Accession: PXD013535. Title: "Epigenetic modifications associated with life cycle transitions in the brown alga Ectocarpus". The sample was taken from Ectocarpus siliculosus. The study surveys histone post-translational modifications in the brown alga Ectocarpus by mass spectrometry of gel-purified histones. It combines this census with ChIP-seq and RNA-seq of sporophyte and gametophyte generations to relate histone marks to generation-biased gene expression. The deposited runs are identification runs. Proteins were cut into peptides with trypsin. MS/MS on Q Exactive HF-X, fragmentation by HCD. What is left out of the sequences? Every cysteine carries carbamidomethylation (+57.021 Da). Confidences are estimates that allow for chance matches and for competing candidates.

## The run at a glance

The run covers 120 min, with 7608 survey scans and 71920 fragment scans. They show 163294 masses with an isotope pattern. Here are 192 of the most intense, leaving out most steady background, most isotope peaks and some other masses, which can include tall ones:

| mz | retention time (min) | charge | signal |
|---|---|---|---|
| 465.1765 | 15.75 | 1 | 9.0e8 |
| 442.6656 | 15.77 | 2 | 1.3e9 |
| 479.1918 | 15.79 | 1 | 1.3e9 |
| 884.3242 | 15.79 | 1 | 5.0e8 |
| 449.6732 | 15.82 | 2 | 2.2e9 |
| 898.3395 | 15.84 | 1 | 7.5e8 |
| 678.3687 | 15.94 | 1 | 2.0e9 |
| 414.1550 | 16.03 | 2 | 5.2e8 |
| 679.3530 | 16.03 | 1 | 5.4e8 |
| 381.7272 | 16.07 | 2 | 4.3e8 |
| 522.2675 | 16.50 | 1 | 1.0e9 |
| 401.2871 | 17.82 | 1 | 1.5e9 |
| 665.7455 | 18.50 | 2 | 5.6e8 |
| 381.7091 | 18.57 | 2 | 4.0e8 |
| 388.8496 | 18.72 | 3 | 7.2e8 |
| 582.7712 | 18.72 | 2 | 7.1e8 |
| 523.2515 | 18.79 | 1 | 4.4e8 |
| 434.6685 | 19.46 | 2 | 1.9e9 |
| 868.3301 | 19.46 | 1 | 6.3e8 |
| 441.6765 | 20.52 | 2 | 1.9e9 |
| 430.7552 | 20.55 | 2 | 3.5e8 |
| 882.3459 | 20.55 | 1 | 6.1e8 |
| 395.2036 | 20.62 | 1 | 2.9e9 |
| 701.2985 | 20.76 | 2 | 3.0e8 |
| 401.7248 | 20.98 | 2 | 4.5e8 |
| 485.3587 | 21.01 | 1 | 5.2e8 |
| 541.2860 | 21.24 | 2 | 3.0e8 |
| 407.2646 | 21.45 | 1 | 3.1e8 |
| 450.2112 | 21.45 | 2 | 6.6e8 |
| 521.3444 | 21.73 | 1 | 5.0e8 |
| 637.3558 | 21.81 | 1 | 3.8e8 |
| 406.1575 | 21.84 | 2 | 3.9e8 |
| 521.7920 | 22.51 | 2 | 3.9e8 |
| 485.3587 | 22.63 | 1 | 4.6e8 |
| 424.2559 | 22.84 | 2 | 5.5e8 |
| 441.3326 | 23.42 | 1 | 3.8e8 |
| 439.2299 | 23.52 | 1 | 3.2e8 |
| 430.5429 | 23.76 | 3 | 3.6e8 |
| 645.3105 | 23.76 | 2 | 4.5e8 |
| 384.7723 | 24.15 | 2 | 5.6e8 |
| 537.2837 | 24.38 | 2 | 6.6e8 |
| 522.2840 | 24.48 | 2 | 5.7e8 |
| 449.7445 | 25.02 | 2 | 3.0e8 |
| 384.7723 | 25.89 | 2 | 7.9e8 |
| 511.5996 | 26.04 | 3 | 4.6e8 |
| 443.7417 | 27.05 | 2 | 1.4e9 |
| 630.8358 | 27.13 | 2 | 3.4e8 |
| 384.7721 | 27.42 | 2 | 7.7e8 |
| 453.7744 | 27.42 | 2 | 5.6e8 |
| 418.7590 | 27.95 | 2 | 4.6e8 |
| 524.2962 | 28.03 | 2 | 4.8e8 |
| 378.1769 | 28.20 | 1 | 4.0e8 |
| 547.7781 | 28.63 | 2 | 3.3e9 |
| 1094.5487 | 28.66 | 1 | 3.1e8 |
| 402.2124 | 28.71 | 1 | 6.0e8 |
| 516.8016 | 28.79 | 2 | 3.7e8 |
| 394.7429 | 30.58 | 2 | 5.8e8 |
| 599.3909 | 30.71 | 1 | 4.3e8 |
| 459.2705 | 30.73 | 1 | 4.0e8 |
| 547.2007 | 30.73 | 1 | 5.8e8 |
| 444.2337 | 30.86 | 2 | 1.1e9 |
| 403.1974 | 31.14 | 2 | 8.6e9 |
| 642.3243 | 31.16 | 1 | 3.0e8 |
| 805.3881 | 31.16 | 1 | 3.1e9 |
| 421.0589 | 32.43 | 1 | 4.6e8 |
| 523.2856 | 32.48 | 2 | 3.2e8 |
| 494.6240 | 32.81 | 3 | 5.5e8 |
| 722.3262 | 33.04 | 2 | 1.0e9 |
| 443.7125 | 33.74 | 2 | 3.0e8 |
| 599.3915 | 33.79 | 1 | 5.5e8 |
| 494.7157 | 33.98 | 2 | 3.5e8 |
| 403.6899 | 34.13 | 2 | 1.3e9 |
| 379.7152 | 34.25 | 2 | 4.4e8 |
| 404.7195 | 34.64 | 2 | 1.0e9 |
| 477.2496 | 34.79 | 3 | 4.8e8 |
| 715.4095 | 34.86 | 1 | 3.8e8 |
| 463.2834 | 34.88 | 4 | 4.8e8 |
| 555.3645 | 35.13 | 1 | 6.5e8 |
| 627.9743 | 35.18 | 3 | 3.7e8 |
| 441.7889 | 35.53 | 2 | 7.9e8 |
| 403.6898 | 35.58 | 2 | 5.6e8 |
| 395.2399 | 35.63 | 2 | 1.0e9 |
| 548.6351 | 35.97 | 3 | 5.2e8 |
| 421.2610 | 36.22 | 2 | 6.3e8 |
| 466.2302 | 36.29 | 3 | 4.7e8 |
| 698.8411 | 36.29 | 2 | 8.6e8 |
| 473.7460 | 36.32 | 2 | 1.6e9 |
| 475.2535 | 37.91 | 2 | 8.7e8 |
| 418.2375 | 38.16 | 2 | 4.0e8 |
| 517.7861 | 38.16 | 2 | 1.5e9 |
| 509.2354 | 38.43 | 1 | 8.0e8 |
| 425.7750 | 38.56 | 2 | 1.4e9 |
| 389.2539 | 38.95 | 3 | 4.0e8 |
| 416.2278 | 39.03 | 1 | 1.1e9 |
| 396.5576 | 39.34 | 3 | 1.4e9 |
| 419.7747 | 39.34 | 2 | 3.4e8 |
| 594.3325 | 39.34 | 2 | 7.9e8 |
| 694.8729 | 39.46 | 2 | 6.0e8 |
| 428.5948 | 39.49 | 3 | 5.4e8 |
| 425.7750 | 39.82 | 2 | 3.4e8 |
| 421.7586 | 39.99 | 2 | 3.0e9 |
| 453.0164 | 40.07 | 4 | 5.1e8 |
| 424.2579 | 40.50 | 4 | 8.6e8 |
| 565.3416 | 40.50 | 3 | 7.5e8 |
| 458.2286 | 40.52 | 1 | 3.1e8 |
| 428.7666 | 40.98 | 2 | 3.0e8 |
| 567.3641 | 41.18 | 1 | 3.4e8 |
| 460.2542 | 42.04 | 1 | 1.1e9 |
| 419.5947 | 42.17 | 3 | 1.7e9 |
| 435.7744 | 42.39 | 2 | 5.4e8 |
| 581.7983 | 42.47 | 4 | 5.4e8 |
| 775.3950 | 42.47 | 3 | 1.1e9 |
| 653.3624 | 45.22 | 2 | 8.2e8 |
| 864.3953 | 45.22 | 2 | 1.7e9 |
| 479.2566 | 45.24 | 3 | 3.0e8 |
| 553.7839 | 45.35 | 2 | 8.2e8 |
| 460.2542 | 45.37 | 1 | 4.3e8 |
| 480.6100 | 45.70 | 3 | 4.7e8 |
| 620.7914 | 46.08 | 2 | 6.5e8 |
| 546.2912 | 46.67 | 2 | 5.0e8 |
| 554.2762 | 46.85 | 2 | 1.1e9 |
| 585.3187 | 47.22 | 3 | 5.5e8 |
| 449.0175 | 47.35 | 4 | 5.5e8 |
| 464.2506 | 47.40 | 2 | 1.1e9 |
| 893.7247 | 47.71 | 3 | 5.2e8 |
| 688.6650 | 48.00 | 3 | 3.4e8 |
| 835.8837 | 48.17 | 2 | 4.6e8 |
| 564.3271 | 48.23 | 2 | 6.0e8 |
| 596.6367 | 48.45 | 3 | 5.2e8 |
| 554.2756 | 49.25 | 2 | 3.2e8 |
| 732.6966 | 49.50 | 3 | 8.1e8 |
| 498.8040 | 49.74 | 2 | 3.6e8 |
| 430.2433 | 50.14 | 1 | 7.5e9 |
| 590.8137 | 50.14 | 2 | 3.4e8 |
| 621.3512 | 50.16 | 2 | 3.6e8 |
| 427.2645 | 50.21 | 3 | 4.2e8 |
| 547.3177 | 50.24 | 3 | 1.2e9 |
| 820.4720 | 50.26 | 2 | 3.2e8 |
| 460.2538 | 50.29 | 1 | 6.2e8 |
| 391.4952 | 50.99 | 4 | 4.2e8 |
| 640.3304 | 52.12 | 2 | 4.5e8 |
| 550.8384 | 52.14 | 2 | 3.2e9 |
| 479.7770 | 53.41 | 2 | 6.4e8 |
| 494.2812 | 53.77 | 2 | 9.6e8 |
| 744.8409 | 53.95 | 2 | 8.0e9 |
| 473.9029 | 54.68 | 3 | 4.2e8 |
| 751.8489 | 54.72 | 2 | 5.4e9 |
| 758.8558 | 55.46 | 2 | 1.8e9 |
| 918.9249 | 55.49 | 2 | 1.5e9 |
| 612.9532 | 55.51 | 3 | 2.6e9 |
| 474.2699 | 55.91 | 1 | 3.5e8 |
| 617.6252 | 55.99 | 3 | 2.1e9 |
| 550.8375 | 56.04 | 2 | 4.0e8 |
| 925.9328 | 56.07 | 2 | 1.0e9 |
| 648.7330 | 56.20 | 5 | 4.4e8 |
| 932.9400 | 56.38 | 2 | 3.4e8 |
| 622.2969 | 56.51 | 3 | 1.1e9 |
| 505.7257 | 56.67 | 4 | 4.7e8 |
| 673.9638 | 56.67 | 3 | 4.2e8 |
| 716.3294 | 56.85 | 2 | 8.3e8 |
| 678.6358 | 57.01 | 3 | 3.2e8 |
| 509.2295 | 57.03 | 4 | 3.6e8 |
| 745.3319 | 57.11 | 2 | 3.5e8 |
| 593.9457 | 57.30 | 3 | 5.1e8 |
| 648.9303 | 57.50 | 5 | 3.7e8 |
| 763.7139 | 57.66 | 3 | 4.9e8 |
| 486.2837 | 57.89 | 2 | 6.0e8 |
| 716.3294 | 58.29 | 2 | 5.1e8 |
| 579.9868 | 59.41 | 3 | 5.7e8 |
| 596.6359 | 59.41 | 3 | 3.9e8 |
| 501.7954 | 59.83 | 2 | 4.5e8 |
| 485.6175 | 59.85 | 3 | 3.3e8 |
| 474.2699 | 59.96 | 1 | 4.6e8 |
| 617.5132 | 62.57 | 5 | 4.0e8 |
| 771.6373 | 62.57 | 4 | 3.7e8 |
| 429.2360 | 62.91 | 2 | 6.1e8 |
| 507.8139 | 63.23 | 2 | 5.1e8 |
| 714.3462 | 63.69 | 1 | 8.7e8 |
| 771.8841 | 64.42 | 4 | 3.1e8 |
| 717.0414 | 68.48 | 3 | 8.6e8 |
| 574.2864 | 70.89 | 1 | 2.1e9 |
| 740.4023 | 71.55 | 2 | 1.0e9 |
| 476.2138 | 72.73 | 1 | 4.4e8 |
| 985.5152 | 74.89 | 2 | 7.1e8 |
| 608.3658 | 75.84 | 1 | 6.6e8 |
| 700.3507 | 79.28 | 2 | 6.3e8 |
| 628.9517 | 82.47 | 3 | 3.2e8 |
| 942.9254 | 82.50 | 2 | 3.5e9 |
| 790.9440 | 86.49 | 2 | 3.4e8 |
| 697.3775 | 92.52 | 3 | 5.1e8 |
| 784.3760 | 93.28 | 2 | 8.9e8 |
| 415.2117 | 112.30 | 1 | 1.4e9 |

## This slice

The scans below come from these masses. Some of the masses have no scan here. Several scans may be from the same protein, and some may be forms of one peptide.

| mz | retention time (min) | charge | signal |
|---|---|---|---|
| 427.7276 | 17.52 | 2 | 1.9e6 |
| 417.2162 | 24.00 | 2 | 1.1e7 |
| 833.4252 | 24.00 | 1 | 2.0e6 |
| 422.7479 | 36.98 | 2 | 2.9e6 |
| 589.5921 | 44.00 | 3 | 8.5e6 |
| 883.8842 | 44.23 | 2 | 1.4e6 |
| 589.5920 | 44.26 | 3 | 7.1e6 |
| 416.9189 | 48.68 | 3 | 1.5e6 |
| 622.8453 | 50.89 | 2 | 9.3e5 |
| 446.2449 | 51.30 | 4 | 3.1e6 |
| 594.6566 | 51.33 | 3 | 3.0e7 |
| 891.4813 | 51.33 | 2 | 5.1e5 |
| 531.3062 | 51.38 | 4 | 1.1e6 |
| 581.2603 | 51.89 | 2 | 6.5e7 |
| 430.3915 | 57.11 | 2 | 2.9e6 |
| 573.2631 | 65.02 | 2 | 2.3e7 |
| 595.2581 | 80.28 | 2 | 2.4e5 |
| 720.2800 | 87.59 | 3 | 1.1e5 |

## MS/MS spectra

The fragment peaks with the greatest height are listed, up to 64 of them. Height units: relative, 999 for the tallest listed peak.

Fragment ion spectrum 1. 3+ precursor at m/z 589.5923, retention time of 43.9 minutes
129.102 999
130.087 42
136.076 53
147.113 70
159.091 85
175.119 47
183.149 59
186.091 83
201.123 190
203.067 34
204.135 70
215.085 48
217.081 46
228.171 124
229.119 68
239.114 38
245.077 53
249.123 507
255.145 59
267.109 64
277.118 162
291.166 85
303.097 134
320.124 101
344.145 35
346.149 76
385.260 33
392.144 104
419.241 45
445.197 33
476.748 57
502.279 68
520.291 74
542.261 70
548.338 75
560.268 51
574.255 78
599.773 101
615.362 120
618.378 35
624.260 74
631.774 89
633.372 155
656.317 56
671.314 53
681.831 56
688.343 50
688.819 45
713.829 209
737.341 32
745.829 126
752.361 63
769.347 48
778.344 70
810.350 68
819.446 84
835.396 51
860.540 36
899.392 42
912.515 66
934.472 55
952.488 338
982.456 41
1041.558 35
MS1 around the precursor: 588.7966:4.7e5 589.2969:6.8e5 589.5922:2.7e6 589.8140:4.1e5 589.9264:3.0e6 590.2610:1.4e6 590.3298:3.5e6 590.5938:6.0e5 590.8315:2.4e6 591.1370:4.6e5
Labelled peaks: 147.113 = y1 +K; 204.135 = y2 +G; 291.166 = y3 +S; 624.260 = y6 +GM(+15.99)E; 752.361 = y7 +K; 899.392 = y8 +M(+15.99); 574.255 = y10(2+) +TF; 631.774 = y11(2+) +D; 745.829 = y13(2+) +DI; 810.350 = y14(2+) +E; 277.118 = b2 +FE; 392.144 = b3 +D; 129.102 = y1-18; 130.087 = y1-17; 560.268 = y6-64; 835.396 = y8-64; 542.261 = y10-64(2+); 599.773 = y11-64(2+); 713.829 = y13-64(2+); 249.123 = a2; 344.145 = internal DID
Top candidate: FEDIDTFM(+15.99)KGM(+15.99)ESGK
Conf.: near certain, 99%

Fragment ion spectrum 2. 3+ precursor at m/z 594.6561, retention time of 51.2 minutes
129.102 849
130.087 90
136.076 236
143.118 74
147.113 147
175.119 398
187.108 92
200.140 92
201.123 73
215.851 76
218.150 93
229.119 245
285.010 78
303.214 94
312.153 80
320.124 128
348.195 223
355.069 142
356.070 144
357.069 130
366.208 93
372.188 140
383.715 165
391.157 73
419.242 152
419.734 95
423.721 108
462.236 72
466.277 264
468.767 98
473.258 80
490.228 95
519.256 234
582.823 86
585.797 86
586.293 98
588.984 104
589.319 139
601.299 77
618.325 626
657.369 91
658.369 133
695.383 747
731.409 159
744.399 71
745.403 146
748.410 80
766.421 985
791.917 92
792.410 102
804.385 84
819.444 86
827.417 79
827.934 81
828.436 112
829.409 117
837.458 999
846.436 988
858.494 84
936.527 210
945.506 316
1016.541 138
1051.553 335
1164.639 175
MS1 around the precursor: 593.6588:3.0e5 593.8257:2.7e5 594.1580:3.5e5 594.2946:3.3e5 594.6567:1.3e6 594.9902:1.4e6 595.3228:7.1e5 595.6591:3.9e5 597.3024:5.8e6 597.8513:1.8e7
Labelled peaks: 175.119 = y1 +R; 303.214 = y2 +K; 466.277 = y3 +Y; 695.383 = y5 +TQ; 348.195 = y5(2+); 766.421 = y6 +A; 383.715 = y6(2+); 837.458 = y7 +A; 936.527 = y8 +V; 468.767 = y8(2+); 1051.553 = y9 +D; 1164.639 = y10 +L; 582.823 = y10(2+); 791.917 = y14(2+); 200.140 = b2 +KA; 372.188 = b4 +GD; 519.256 = b5 +F; 618.325 = b6 +V; 731.409 = b7 +L; 366.208 = b7(2+); 846.436 = b8 +D; 423.721 = b8(2+); 945.506 = b9 +V; 473.258 = b9(2+); 1016.541 = b10 +A; 748.410 = y6-18; 819.444 = y7-18; 601.299 = b6-17; 829.409 = b8-17; 588.984 = p-17(3+); 201.123 = internal LD-28; 229.119 = internal LD; 320.124 = internal GDF; 136.076 = imm. Y; 589.319 = p-17(3+) isotope
Top candidate: KAGDFVLDVAATQYKR
Conf.: near certain, 99%

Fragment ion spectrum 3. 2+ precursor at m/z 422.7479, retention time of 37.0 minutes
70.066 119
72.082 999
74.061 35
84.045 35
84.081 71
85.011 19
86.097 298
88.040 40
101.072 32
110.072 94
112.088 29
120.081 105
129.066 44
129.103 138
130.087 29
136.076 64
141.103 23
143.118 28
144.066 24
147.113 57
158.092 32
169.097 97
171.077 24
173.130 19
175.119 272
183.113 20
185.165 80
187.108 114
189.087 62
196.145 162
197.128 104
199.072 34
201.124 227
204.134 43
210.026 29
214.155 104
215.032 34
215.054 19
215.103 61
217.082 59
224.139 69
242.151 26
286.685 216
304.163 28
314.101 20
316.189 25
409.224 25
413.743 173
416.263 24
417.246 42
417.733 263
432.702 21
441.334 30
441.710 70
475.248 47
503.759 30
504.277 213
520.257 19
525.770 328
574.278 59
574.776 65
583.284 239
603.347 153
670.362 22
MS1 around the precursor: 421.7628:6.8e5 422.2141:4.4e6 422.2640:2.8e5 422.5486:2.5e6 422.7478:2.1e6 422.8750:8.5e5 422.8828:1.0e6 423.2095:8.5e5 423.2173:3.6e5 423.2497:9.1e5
Labelled peaks: 175.119 = y1 +R; 304.163 = y2 +E; 417.246 = y3 +L; 504.277 = y4 +S; 603.347 = y5 +V; 242.151 = b2 +QI; 158.092 = y1-17; 224.139 = b2-18; 101.072 = a1; 214.155 = a2; 413.743 = p-18(2+); 169.097 = internal VS-18; 173.130 = internal SL-28; 183.113 = internal SL-18; 187.108 = internal VS; 201.124 = internal SL; 72.082 = imm. V; 84.045 = imm. E-18; 86.097 = imm. L/I; 112.088 = imm. R-17
Top candidate: QIVSLER
Conf.: near certain, 98%

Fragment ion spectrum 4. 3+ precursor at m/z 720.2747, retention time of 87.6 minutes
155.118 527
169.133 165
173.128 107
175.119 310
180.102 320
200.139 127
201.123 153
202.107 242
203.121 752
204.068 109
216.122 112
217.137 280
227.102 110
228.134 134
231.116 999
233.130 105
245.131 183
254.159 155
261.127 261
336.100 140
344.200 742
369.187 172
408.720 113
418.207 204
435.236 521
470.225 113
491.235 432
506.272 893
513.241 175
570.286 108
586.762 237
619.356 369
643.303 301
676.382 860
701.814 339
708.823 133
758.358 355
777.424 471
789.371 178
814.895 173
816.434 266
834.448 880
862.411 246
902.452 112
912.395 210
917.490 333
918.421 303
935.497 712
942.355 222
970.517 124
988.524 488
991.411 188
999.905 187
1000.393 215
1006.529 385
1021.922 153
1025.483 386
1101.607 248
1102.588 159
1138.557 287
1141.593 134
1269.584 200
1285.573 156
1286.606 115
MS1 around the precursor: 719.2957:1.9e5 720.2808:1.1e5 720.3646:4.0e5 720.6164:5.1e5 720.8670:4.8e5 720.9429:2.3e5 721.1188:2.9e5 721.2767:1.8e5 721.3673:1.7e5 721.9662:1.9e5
Labelled peaks: no ion series assigned
Top candidate: unidentified
Some peaks fit a peptide that may have been co-isolated: VMLM(+15.99)PEDKPETDLIMIATGTGIAPYR, charge 4, m/z 720.37; its peaks: 175.119 = y1; 231.116 = b2; 344.200 = b3; 435.236 = y3; 491.235 = b4; 506.272 = y4; 619.356 = y5; 676.382 = y6; 777.424 = y7; 834.448 = y8; 935.497 = y9; 1006.529 = y10

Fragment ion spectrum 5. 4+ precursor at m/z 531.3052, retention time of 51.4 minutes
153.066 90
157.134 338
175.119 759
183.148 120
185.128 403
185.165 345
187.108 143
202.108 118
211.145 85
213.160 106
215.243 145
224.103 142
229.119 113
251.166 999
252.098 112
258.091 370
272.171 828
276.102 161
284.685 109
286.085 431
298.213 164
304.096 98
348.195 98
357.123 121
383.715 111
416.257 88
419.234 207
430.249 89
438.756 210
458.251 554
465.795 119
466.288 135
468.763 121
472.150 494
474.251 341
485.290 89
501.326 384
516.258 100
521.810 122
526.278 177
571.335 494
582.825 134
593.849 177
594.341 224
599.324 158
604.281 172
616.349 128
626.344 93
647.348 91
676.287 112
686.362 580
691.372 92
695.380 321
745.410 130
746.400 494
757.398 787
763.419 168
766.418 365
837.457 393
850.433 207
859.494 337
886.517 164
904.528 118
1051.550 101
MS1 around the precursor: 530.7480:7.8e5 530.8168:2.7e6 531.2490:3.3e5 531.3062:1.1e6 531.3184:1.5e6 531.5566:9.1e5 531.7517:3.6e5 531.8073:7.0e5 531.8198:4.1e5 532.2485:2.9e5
Compared with scan 2, this peptide measures about 340.25 Da heavier. The peaks in common include that scan's y5, y5(2+), y6, y6(2+), y7, y8(2+), y9 and y10(2+). Shifted by that mass, divided by the ion's charge: that scan's b5 to 859.494 (b8 here), b8(2+) to 593.849 (b11(2+) here).
Labelled peaks: 175.119 = y1 +R; 594.341 = y4 +QYK; 695.380 = y5 +T; 348.195 = y5(2+); 766.418 = y6 +A; 383.715 = y6(2+); 837.457 = y7 +A; 419.234 = y7(2+); 468.763 = y8(2+) +V; 1051.550 = y9 +D; 526.278 = y9(2+); 582.825 = y10(2+) +L; 763.419 = y13(2+) +DFV; 213.160 = b2 +VL; 859.494 = b8; 430.249 = b8(2+); 593.849 = b11(2+) +VLD; 185.165 = a2
Top candidate: VLKKAGDFVLDVAATQYKR
Conf.: near certain, 99%

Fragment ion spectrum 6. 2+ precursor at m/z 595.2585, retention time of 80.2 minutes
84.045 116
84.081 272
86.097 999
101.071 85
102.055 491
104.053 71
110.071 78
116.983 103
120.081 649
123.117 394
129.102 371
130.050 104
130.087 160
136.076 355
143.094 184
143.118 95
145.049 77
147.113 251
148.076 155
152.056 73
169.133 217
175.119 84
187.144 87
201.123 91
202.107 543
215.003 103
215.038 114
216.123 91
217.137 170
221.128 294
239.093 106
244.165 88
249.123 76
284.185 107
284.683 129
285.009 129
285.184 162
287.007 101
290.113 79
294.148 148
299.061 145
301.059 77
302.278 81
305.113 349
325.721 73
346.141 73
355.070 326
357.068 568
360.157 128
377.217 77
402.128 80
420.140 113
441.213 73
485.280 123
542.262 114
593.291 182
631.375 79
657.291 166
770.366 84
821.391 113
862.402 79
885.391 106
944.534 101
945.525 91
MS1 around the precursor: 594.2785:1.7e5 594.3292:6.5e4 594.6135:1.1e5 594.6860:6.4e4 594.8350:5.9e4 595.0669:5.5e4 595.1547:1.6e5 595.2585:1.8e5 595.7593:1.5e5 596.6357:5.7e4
Labelled peaks: 147.113 = y1 +K; 294.148 = y2 +M(+15.99); 441.213 = y3 +F; 542.262 = y4 +T; 657.291 = y5 +D; 770.366 = y6 +I; 885.391 = y7 +D; 305.113 = b2 +(+27.99)-FE; 420.140 = b3 +D; 129.102 = y1-18; 130.087 = y1-17; 377.217 = y3-64; 593.291 = y5-64; 402.128 = b3-18; 148.076 = a1; 84.045 = imm. E-18; 84.081 = imm. K-17; 86.097 = imm. L/I; 102.055 = imm. E; 104.053 = imm. M; 120.081 = imm. F
Top candidate: (+27.99)-FEDIDTFM(+15.99)K
Conf.: likely, 80%

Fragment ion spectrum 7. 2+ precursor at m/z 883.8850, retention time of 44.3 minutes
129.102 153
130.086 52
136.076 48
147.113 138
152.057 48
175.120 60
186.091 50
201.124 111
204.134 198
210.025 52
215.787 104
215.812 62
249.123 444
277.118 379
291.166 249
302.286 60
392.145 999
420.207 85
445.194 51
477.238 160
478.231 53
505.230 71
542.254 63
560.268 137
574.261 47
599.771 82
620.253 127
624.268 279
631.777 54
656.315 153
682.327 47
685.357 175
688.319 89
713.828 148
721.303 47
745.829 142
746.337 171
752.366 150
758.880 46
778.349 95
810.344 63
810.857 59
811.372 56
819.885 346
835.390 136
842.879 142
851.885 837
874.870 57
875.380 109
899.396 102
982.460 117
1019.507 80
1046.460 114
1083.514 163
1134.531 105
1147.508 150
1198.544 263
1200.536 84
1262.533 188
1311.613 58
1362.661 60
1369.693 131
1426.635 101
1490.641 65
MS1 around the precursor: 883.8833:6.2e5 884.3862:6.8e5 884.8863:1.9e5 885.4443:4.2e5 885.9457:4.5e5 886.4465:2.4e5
Same neutral mass as scan 1, in a different charge state and at about the same time. Shared peaks include that scan's y3, y6, y7, y8, y10(2+), y11(2+), y13(2+) and y14(2+).
Labelled peaks: 147.113 = y1 +K; 204.134 = y2 +G; 291.166 = y3 +S; 420.207 = y4 +E; 624.268 = y6 +GM(+15.99); 752.366 = y7 +K; 899.396 = y8 +M(+15.99); 1046.460 = y9 +F; 1147.508 = y10 +T; 574.261 = y10(2+); 1262.533 = y11 +D; 631.777 = y11(2+); 688.319 = y12(2+) +I; 1490.641 = y13 +D; 745.829 = y13(2+); 810.344 = y14(2+) +E; 277.118 = b2 +FE; 392.145 = b3 +D; 505.230 = b4 +I; 620.253 = b5 +D; 721.303 = b6 +T; 1200.536 = b10; 129.102 = y1-18; 130.086 = y1-17; 560.268 = y6-64; 982.460 = y9-64; 1083.514 = y10-64; 1198.544 = y11-64; 599.771 = y11-64(2+); 656.315 = y12-64(2+); 713.828 = y13-64(2+); 778.349 = y14-64(2+); 249.123 = a2; 477.238 = a4; 851.885 = p-64(2+); 874.870 = p-18(2+); 875.380 = p-17(2+); 445.194 = internal DIDT; 746.337 = y13(2+) isotope
Top candidate: FEDIDTFM(+15.99)KGM(+15.99)ESGK
Conf.: near certain, 99%

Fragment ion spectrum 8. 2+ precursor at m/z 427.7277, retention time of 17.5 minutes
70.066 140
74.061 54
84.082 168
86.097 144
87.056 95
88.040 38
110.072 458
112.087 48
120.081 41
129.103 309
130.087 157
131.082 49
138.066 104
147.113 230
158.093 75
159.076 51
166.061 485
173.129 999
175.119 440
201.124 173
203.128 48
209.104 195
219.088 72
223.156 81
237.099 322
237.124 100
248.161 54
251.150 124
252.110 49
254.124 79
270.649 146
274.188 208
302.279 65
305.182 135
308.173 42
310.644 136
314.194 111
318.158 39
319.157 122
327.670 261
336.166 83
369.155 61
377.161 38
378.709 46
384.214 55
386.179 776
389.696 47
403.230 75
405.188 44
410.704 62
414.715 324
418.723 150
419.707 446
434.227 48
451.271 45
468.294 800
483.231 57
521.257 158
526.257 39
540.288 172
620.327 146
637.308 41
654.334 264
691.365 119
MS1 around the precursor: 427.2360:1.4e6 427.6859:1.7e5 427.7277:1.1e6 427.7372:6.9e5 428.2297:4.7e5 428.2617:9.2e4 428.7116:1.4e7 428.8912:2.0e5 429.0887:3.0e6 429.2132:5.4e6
Labelled peaks: 175.119 = y1 +R; 274.188 = y2 +V; 403.230 = y3 +E; 540.288 = y4 +H; 270.649 = y4(2+); 654.334 = y5 +N; 327.670 = y5(2+); 384.214 = y6(2+) +I; 201.124 = b2 +SI; 158.093 = y1-17; 637.308 = y5-17; 319.157 = y5-17(2+); 173.129 = a2; 418.723 = p-18(2+); 86.097 = imm. L/I; 87.056 = imm. N; 110.072 = imm. H; 112.087 = imm. R-17
Top candidate: SINHEVR
Conf.: near certain, 99%

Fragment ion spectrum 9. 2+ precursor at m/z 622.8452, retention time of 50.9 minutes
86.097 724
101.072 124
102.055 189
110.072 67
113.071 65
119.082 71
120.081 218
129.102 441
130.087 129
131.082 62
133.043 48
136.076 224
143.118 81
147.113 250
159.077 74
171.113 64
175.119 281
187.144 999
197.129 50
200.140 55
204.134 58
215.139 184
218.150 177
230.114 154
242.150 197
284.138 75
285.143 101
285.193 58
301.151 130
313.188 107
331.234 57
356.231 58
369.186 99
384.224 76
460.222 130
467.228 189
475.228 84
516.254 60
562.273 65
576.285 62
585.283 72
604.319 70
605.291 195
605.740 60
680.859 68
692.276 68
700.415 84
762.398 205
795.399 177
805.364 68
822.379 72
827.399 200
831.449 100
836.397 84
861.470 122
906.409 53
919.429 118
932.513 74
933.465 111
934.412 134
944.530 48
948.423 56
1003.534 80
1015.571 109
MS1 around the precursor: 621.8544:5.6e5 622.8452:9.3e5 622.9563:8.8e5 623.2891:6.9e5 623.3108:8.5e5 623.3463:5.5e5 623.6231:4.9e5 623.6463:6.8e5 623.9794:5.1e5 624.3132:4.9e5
Labelled peaks: 147.113 = y1 +K; 204.134 = y2 +G; 762.398 = y8; 861.470 = y9 +V; 932.513 = y10 +A; 1003.534 = y11 +A; 242.150 = b3 +AGL; 313.188 = b4 +A; 384.224 = b5 +A; 129.102 = y1-18; 130.087 = y1-17; 101.072 = a2; 285.193 = a4; 356.231 = a5; 230.114 = internal SAA; 86.097 = imm. L/I; 102.055 = imm. E
Top candidate: AGLAAVSAASEIGK
Conf.: near certain, 99%

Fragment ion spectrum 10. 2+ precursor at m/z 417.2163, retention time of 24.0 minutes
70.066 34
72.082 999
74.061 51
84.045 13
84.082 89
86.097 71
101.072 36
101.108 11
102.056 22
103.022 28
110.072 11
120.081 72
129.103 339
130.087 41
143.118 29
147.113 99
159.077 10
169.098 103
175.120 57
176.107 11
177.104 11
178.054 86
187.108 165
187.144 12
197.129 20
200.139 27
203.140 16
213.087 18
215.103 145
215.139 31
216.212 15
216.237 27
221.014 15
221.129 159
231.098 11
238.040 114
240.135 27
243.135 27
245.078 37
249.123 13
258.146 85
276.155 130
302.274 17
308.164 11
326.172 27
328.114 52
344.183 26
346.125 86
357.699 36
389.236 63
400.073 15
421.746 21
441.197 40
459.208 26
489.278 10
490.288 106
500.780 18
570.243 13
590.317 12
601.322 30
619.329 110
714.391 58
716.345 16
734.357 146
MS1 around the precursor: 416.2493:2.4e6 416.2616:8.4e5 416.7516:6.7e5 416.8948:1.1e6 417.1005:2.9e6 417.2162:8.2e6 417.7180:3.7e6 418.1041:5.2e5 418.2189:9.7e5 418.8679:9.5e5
Labelled peaks: 147.113 = y1 +K; 276.155 = y2 +E; 389.236 = y3 +L; 490.288 = y4 +T; 619.329 = y5 +E; 734.357 = y6 +D; 215.103 = b2 +VD; 129.103 = y1-18; 130.087 = y1-17; 258.146 = y2-18; 601.322 = y5-18; 716.345 = y6-18; 187.108 = a2; 187.144 = internal TL-28; 197.129 = internal TL-18; 213.087 = internal ET-18; 215.139 = internal TL; 231.098 = internal ET; 243.135 = internal LE; 245.078 = internal DE; 326.172 = internal ETL-18; 328.114 = internal DET-18; 344.183 = internal ETL; 346.125 = internal DET; 459.208 = internal DETL; 72.082 = imm. V; 74.061 = imm. T; 84.045 = imm. E-18; 84.082 = imm. K-17; 86.097 = imm. L/I; 101.108 = imm. K; 102.056 = imm. E
Top candidate: VDETLEK
Conf.: near certain, 99%

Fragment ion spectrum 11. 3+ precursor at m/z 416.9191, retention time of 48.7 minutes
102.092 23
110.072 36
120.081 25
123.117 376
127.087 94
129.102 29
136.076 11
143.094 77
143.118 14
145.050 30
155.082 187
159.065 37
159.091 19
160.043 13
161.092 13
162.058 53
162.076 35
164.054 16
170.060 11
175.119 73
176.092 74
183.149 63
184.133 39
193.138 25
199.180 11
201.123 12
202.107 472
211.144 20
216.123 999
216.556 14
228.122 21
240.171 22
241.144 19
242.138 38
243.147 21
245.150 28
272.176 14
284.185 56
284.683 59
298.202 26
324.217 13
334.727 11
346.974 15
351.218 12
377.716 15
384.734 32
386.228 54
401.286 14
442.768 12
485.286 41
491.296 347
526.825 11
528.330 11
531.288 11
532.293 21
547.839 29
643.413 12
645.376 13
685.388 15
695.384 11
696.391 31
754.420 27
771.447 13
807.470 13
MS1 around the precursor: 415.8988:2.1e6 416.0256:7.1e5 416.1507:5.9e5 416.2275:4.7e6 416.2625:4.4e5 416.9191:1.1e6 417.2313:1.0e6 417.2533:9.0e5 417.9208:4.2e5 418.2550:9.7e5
Labelled peaks: no ion series assigned
Top candidate: no reliable match

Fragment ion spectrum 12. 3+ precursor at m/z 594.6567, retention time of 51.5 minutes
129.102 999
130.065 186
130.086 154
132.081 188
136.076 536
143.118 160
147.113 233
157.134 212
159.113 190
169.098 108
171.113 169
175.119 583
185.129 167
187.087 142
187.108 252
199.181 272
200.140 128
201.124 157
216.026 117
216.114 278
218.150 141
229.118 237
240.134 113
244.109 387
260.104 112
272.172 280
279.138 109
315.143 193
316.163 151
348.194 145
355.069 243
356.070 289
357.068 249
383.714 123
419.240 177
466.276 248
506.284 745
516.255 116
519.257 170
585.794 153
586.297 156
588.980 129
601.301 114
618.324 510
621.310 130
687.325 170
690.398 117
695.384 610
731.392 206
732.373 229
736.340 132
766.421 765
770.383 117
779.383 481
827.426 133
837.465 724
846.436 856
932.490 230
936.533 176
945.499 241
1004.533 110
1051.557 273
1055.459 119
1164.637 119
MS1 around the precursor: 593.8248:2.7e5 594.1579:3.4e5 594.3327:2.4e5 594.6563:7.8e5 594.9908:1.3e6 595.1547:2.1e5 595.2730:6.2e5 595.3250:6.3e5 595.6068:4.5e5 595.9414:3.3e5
The same precursor as scan 2 and at about the same time. Recurring here: that scan's y5, y5(2+), y6, y6(2+), y7, y8, y9 and y10.
Labelled peaks: 175.119 = y1 +R; 466.276 = y3 +YK; 695.384 = y5 +TQ; 348.194 = y5(2+); 766.421 = y6 +A; 383.714 = y6(2+); 837.465 = y7 +A; 936.533 = y8 +V; 1051.557 = y9 +D; 1164.637 = y10 +L; 827.426 = y15(2+); 200.140 = b2 +KA; 519.257 = b5 +GDF; 618.324 = b6 +V; 846.436 = b8 +LD; 945.499 = b9 +V; 240.134 = b3-17; 601.301 = b6-17; 586.297 = b12-17(2+); 588.980 = p-17(3+); 143.118 = internal VA-28; 171.113 = internal VA; 201.124 = internal LD-28; 229.118 = internal LD; 136.076 = imm. Y
Top candidate: KAGDFVLDVAATQYKR
Conf.: near certain, 99%

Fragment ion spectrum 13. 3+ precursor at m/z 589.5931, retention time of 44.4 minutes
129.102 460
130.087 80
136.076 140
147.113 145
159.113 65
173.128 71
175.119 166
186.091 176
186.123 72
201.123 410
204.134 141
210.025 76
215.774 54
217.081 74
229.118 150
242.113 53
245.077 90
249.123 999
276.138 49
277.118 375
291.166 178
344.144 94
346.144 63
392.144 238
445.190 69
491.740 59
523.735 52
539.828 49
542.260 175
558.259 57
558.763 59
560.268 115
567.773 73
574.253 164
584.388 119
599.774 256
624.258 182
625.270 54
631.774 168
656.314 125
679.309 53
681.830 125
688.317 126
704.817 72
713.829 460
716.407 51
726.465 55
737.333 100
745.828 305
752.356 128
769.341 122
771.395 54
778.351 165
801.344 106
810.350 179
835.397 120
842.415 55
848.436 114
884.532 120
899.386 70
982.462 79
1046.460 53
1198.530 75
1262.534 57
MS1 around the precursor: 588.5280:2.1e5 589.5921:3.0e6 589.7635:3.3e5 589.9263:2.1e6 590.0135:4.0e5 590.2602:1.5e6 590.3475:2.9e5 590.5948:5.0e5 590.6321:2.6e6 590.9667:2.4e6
The same neutral mass as scan 7, at another charge and at about the same time. The peaks in common include scan 7's y8, y9, y10(2+), y11, y11(2+), y12(2+), y13(2+) and y14(2+).
Labelled peaks: 147.113 = y1 +K; 204.134 = y2 +G; 291.166 = y3 +S; 624.258 = y6 +GM(+15.99)E; 752.356 = y7 +K; 899.386 = y8 +M(+15.99); 1046.460 = y9 +F; 523.735 = y9(2+); 574.253 = y10(2+) +T; 1262.534 = y11 +D; 631.774 = y11(2+); 688.317 = y12(2+) +I; 745.828 = y13(2+) +D; 810.350 = y14(2+) +E; 277.118 = b2 +FE; 392.144 = b3 +D; 129.102 = y1-18; 130.087 = y1-17; 186.123 = y2-18; 560.268 = y6-64; 835.397 = y8-64; 982.462 = y9-64; 491.740 = y9-64(2+); 542.260 = y10-64(2+); 599.774 = y11-64(2+); 656.314 = y12-64(2+); 679.309 = y12-18(2+); 713.829 = y13-64(2+); 778.351 = y14-64(2+); 801.344 = y14-18(2+); 249.123 = a2; 201.123 = internal DI-28; 217.081 = internal DT; 229.118 = internal DI; 245.077 = internal ED; 276.138 = internal M(+15.99)K; 344.144 = internal DID; 445.190 = internal DIDT
Top candidate: FEDIDTFM(+15.99)KGM(+15.99)ESGK
Conf.: near certain, 99%

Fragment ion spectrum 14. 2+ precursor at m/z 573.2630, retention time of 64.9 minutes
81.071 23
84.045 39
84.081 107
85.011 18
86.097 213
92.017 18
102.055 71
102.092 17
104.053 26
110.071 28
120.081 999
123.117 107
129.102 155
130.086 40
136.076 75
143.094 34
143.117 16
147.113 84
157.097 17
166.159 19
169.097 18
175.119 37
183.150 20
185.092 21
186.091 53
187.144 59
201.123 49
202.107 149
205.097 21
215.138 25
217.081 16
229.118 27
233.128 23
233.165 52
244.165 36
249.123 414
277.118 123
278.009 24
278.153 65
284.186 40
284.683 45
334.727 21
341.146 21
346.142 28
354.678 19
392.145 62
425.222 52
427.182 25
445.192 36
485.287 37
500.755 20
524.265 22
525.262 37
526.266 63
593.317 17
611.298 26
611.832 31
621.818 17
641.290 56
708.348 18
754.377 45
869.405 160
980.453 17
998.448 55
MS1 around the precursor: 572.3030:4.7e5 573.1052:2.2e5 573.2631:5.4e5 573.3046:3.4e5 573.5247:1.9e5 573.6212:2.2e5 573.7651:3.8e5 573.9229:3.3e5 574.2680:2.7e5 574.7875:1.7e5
Against scan 1, this peptide measures about 621.24 Da lighter. Shared peaks include that scan's b2, b3 and y1. Shifted by that mass: scan 1's y8 to 278.153 (y2 here).
Labelled peaks: 147.113 = y1 +K; 278.153 = y2 +M; 425.222 = y3 +F; 526.266 = y4 +T; 641.290 = y5 +D; 754.377 = y6 +I; 869.405 = y7 +D; 998.448 = y8 +E; 277.118 = b2 +FE; 392.145 = b3 +D; 129.102 = y1-18; 130.086 = y1-17; 249.123 = a2; 201.123 = internal DI-28; 217.081 = internal DT; 229.118 = internal DI; 445.192 = internal DIDT; 84.045 = imm. E-18; 84.081 = imm. K-17; 86.097 = imm. L/I; 102.055 = imm. E; 104.053 = imm. M; 120.081 = imm. F
Top candidate: FEDIDTFMK
Conf.: near certain, 99%

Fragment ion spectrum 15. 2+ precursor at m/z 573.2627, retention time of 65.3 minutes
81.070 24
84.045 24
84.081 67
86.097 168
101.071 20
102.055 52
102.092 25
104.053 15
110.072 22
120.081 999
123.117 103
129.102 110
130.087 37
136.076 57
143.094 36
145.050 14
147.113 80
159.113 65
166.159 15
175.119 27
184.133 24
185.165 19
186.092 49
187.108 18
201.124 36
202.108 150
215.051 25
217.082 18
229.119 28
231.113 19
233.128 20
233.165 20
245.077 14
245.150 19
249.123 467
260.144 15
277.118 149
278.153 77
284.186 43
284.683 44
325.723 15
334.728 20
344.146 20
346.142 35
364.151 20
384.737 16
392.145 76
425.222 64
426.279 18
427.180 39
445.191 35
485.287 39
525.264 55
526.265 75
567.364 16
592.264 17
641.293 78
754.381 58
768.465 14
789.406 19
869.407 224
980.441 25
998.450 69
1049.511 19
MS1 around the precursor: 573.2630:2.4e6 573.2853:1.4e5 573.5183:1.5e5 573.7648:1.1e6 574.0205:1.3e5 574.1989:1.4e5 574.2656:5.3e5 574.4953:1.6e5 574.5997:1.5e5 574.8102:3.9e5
The same precursor as scan 14 and at about the same time. Recurring here: that scan's y1, y2, y3, y4, y5, y6, y7 and y8.
Labelled peaks: 147.113 = y1 +K; 278.153 = y2 +M; 425.222 = y3 +F; 526.265 = y4 +T; 641.293 = y5 +D; 754.381 = y6 +I; 869.407 = y7 +D; 998.450 = y8 +E; 277.118 = b2 +FE; 392.145 = b3 +D; 129.102 = y1-18; 130.087 = y1-17; 260.144 = y2-18; 980.441 = y8-18; 249.123 = a2; 364.151 = a3; 201.124 = internal DI-28; 217.082 = internal DT; 229.119 = internal DI; 245.077 = internal ED; 344.146 = internal DID; 445.191 = internal DIDT; 84.045 = imm. E-18; 84.081 = imm. K-17; 86.097 = imm. L/I; 102.055 = imm. E; 104.053 = imm. M; 120.081 = imm. F
Top candidate: FEDIDTFMK
Conf.: near certain, 99%

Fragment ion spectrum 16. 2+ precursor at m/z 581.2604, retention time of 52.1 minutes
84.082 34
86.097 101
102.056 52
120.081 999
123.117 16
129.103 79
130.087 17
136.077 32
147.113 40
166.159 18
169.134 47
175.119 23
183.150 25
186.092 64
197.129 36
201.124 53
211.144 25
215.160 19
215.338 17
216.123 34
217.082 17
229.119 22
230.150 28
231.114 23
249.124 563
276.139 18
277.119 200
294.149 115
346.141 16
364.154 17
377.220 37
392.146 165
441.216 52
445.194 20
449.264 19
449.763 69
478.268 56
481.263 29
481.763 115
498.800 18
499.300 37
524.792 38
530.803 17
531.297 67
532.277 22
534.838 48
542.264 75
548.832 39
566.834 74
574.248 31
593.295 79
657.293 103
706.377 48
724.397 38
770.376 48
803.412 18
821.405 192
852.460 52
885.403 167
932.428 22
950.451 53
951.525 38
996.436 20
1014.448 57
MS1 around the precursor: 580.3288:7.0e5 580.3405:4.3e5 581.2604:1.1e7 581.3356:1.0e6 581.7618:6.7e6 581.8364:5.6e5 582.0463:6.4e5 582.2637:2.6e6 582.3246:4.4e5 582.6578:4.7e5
Compared with scan 14, this peptide measures about 15.99 Da heavier. Recurring here: that scan's b2, b3 and y1. Shifted by that mass: scan 14's y2 to 294.149, y3 to 441.216, y4 to 542.264, y5 to 657.293, y6 to 770.376.
Labelled peaks: 147.113 = y1 +K; 294.149 = y2 +M(+15.99); 441.216 = y3 +F; 542.264 = y4 +T; 657.293 = y5 +D; 770.376 = y6 +I; 885.403 = y7 +D; 1014.448 = y8 +E; 277.119 = b2 +FE; 392.146 = b3 +D; 129.103 = y1-18; 130.087 = y1-17; 230.150 = y2-64; 276.139 = y2-18; 377.220 = y3-64; 478.268 = y4-64; 593.295 = y5-64; 706.377 = y6-64; 821.405 = y7-64; 950.451 = y8-64; 996.436 = y8-18; 249.124 = a2; 364.154 = a3; 201.124 = internal DI-28; 217.082 = internal DT; 229.119 = internal DI; 445.194 = internal DIDT; 84.082 = imm. K-17; 86.097 = imm. L/I; 102.056 = imm. E; 120.081 = imm. F
Top candidate: FEDIDTFM(+15.99)K
Conf.: near certain, 99%

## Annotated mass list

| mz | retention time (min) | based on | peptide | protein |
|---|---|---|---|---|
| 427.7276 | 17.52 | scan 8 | SINHEVR | Similar to vacuolar protein sorting 24 homolog (D7G7G8) |
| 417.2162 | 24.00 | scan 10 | VDETLEK | Uncharacterized protein (D7FW46) |
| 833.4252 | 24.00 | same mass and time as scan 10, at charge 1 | VDETLEK | Uncharacterized protein (D7FW46) |
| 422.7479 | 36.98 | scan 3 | QIVSLER | Similar to vacuolar protein sorting 24 homolog (D7G7G8) |
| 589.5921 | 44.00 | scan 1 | FEDIDTFM(+15.99)KGM(+15.99)ESGK | Uncharacterized protein (D7FW46) |
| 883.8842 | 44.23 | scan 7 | FEDIDTFM(+15.99)KGM(+15.99)ESGK | Uncharacterized protein (D7FW46) |
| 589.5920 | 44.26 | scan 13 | FEDIDTFM(+15.99)KGM(+15.99)ESGK | Uncharacterized protein (D7FW46) |
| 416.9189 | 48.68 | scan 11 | not assigned | - |
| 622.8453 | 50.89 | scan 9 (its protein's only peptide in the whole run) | AGLAAVSAASEIGK | Thioesterase domain-containing protein (D7FYV9) (rests on one peptide) |
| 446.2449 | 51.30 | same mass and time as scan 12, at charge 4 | KAGDFVLDVAATQYKR | QCR |
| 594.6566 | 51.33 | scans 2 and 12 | KAGDFVLDVAATQYKR | QCR |
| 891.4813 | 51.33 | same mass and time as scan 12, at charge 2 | KAGDFVLDVAATQYKR | QCR |
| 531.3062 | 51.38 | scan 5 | VLKKAGDFVLDVAATQYKR | QCR |
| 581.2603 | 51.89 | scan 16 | FEDIDTFM(+15.99)K | Uncharacterized protein (D7FW46) |
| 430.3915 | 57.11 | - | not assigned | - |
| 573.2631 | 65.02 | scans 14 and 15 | FEDIDTFMK | Uncharacterized protein (D7FW46) |
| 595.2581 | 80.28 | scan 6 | (+27.99)-FEDIDTFM(+15.99)K (uncertain) | Uncharacterized protein (D7FW46), if the peptide is right |
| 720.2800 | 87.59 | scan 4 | not assigned | - |

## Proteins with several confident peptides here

- Scans 1, 7, 10, 13, 14, 15 and 16: 3 peptides of Uncharacterized protein (Esi_0003_0221, D7FW46). These scans cover residues 73-87 and 95-101 of its 114 residues. Scan 6 may belong here too.
- Scans 2, 5 and 12: 2 peptides of Ubiquinol cytochrome c reductase subunit QCR7 (QCR, D8LK78). These scans cover residues 4-22 of its 113 residues.
- Scans 3 and 8: 2 peptides of Similar to vacuolar protein sorting 24 homolog (Esi_0083_0037, D7G7G8). These scans cover residues 21-27 and 32-38 of its 216 residues.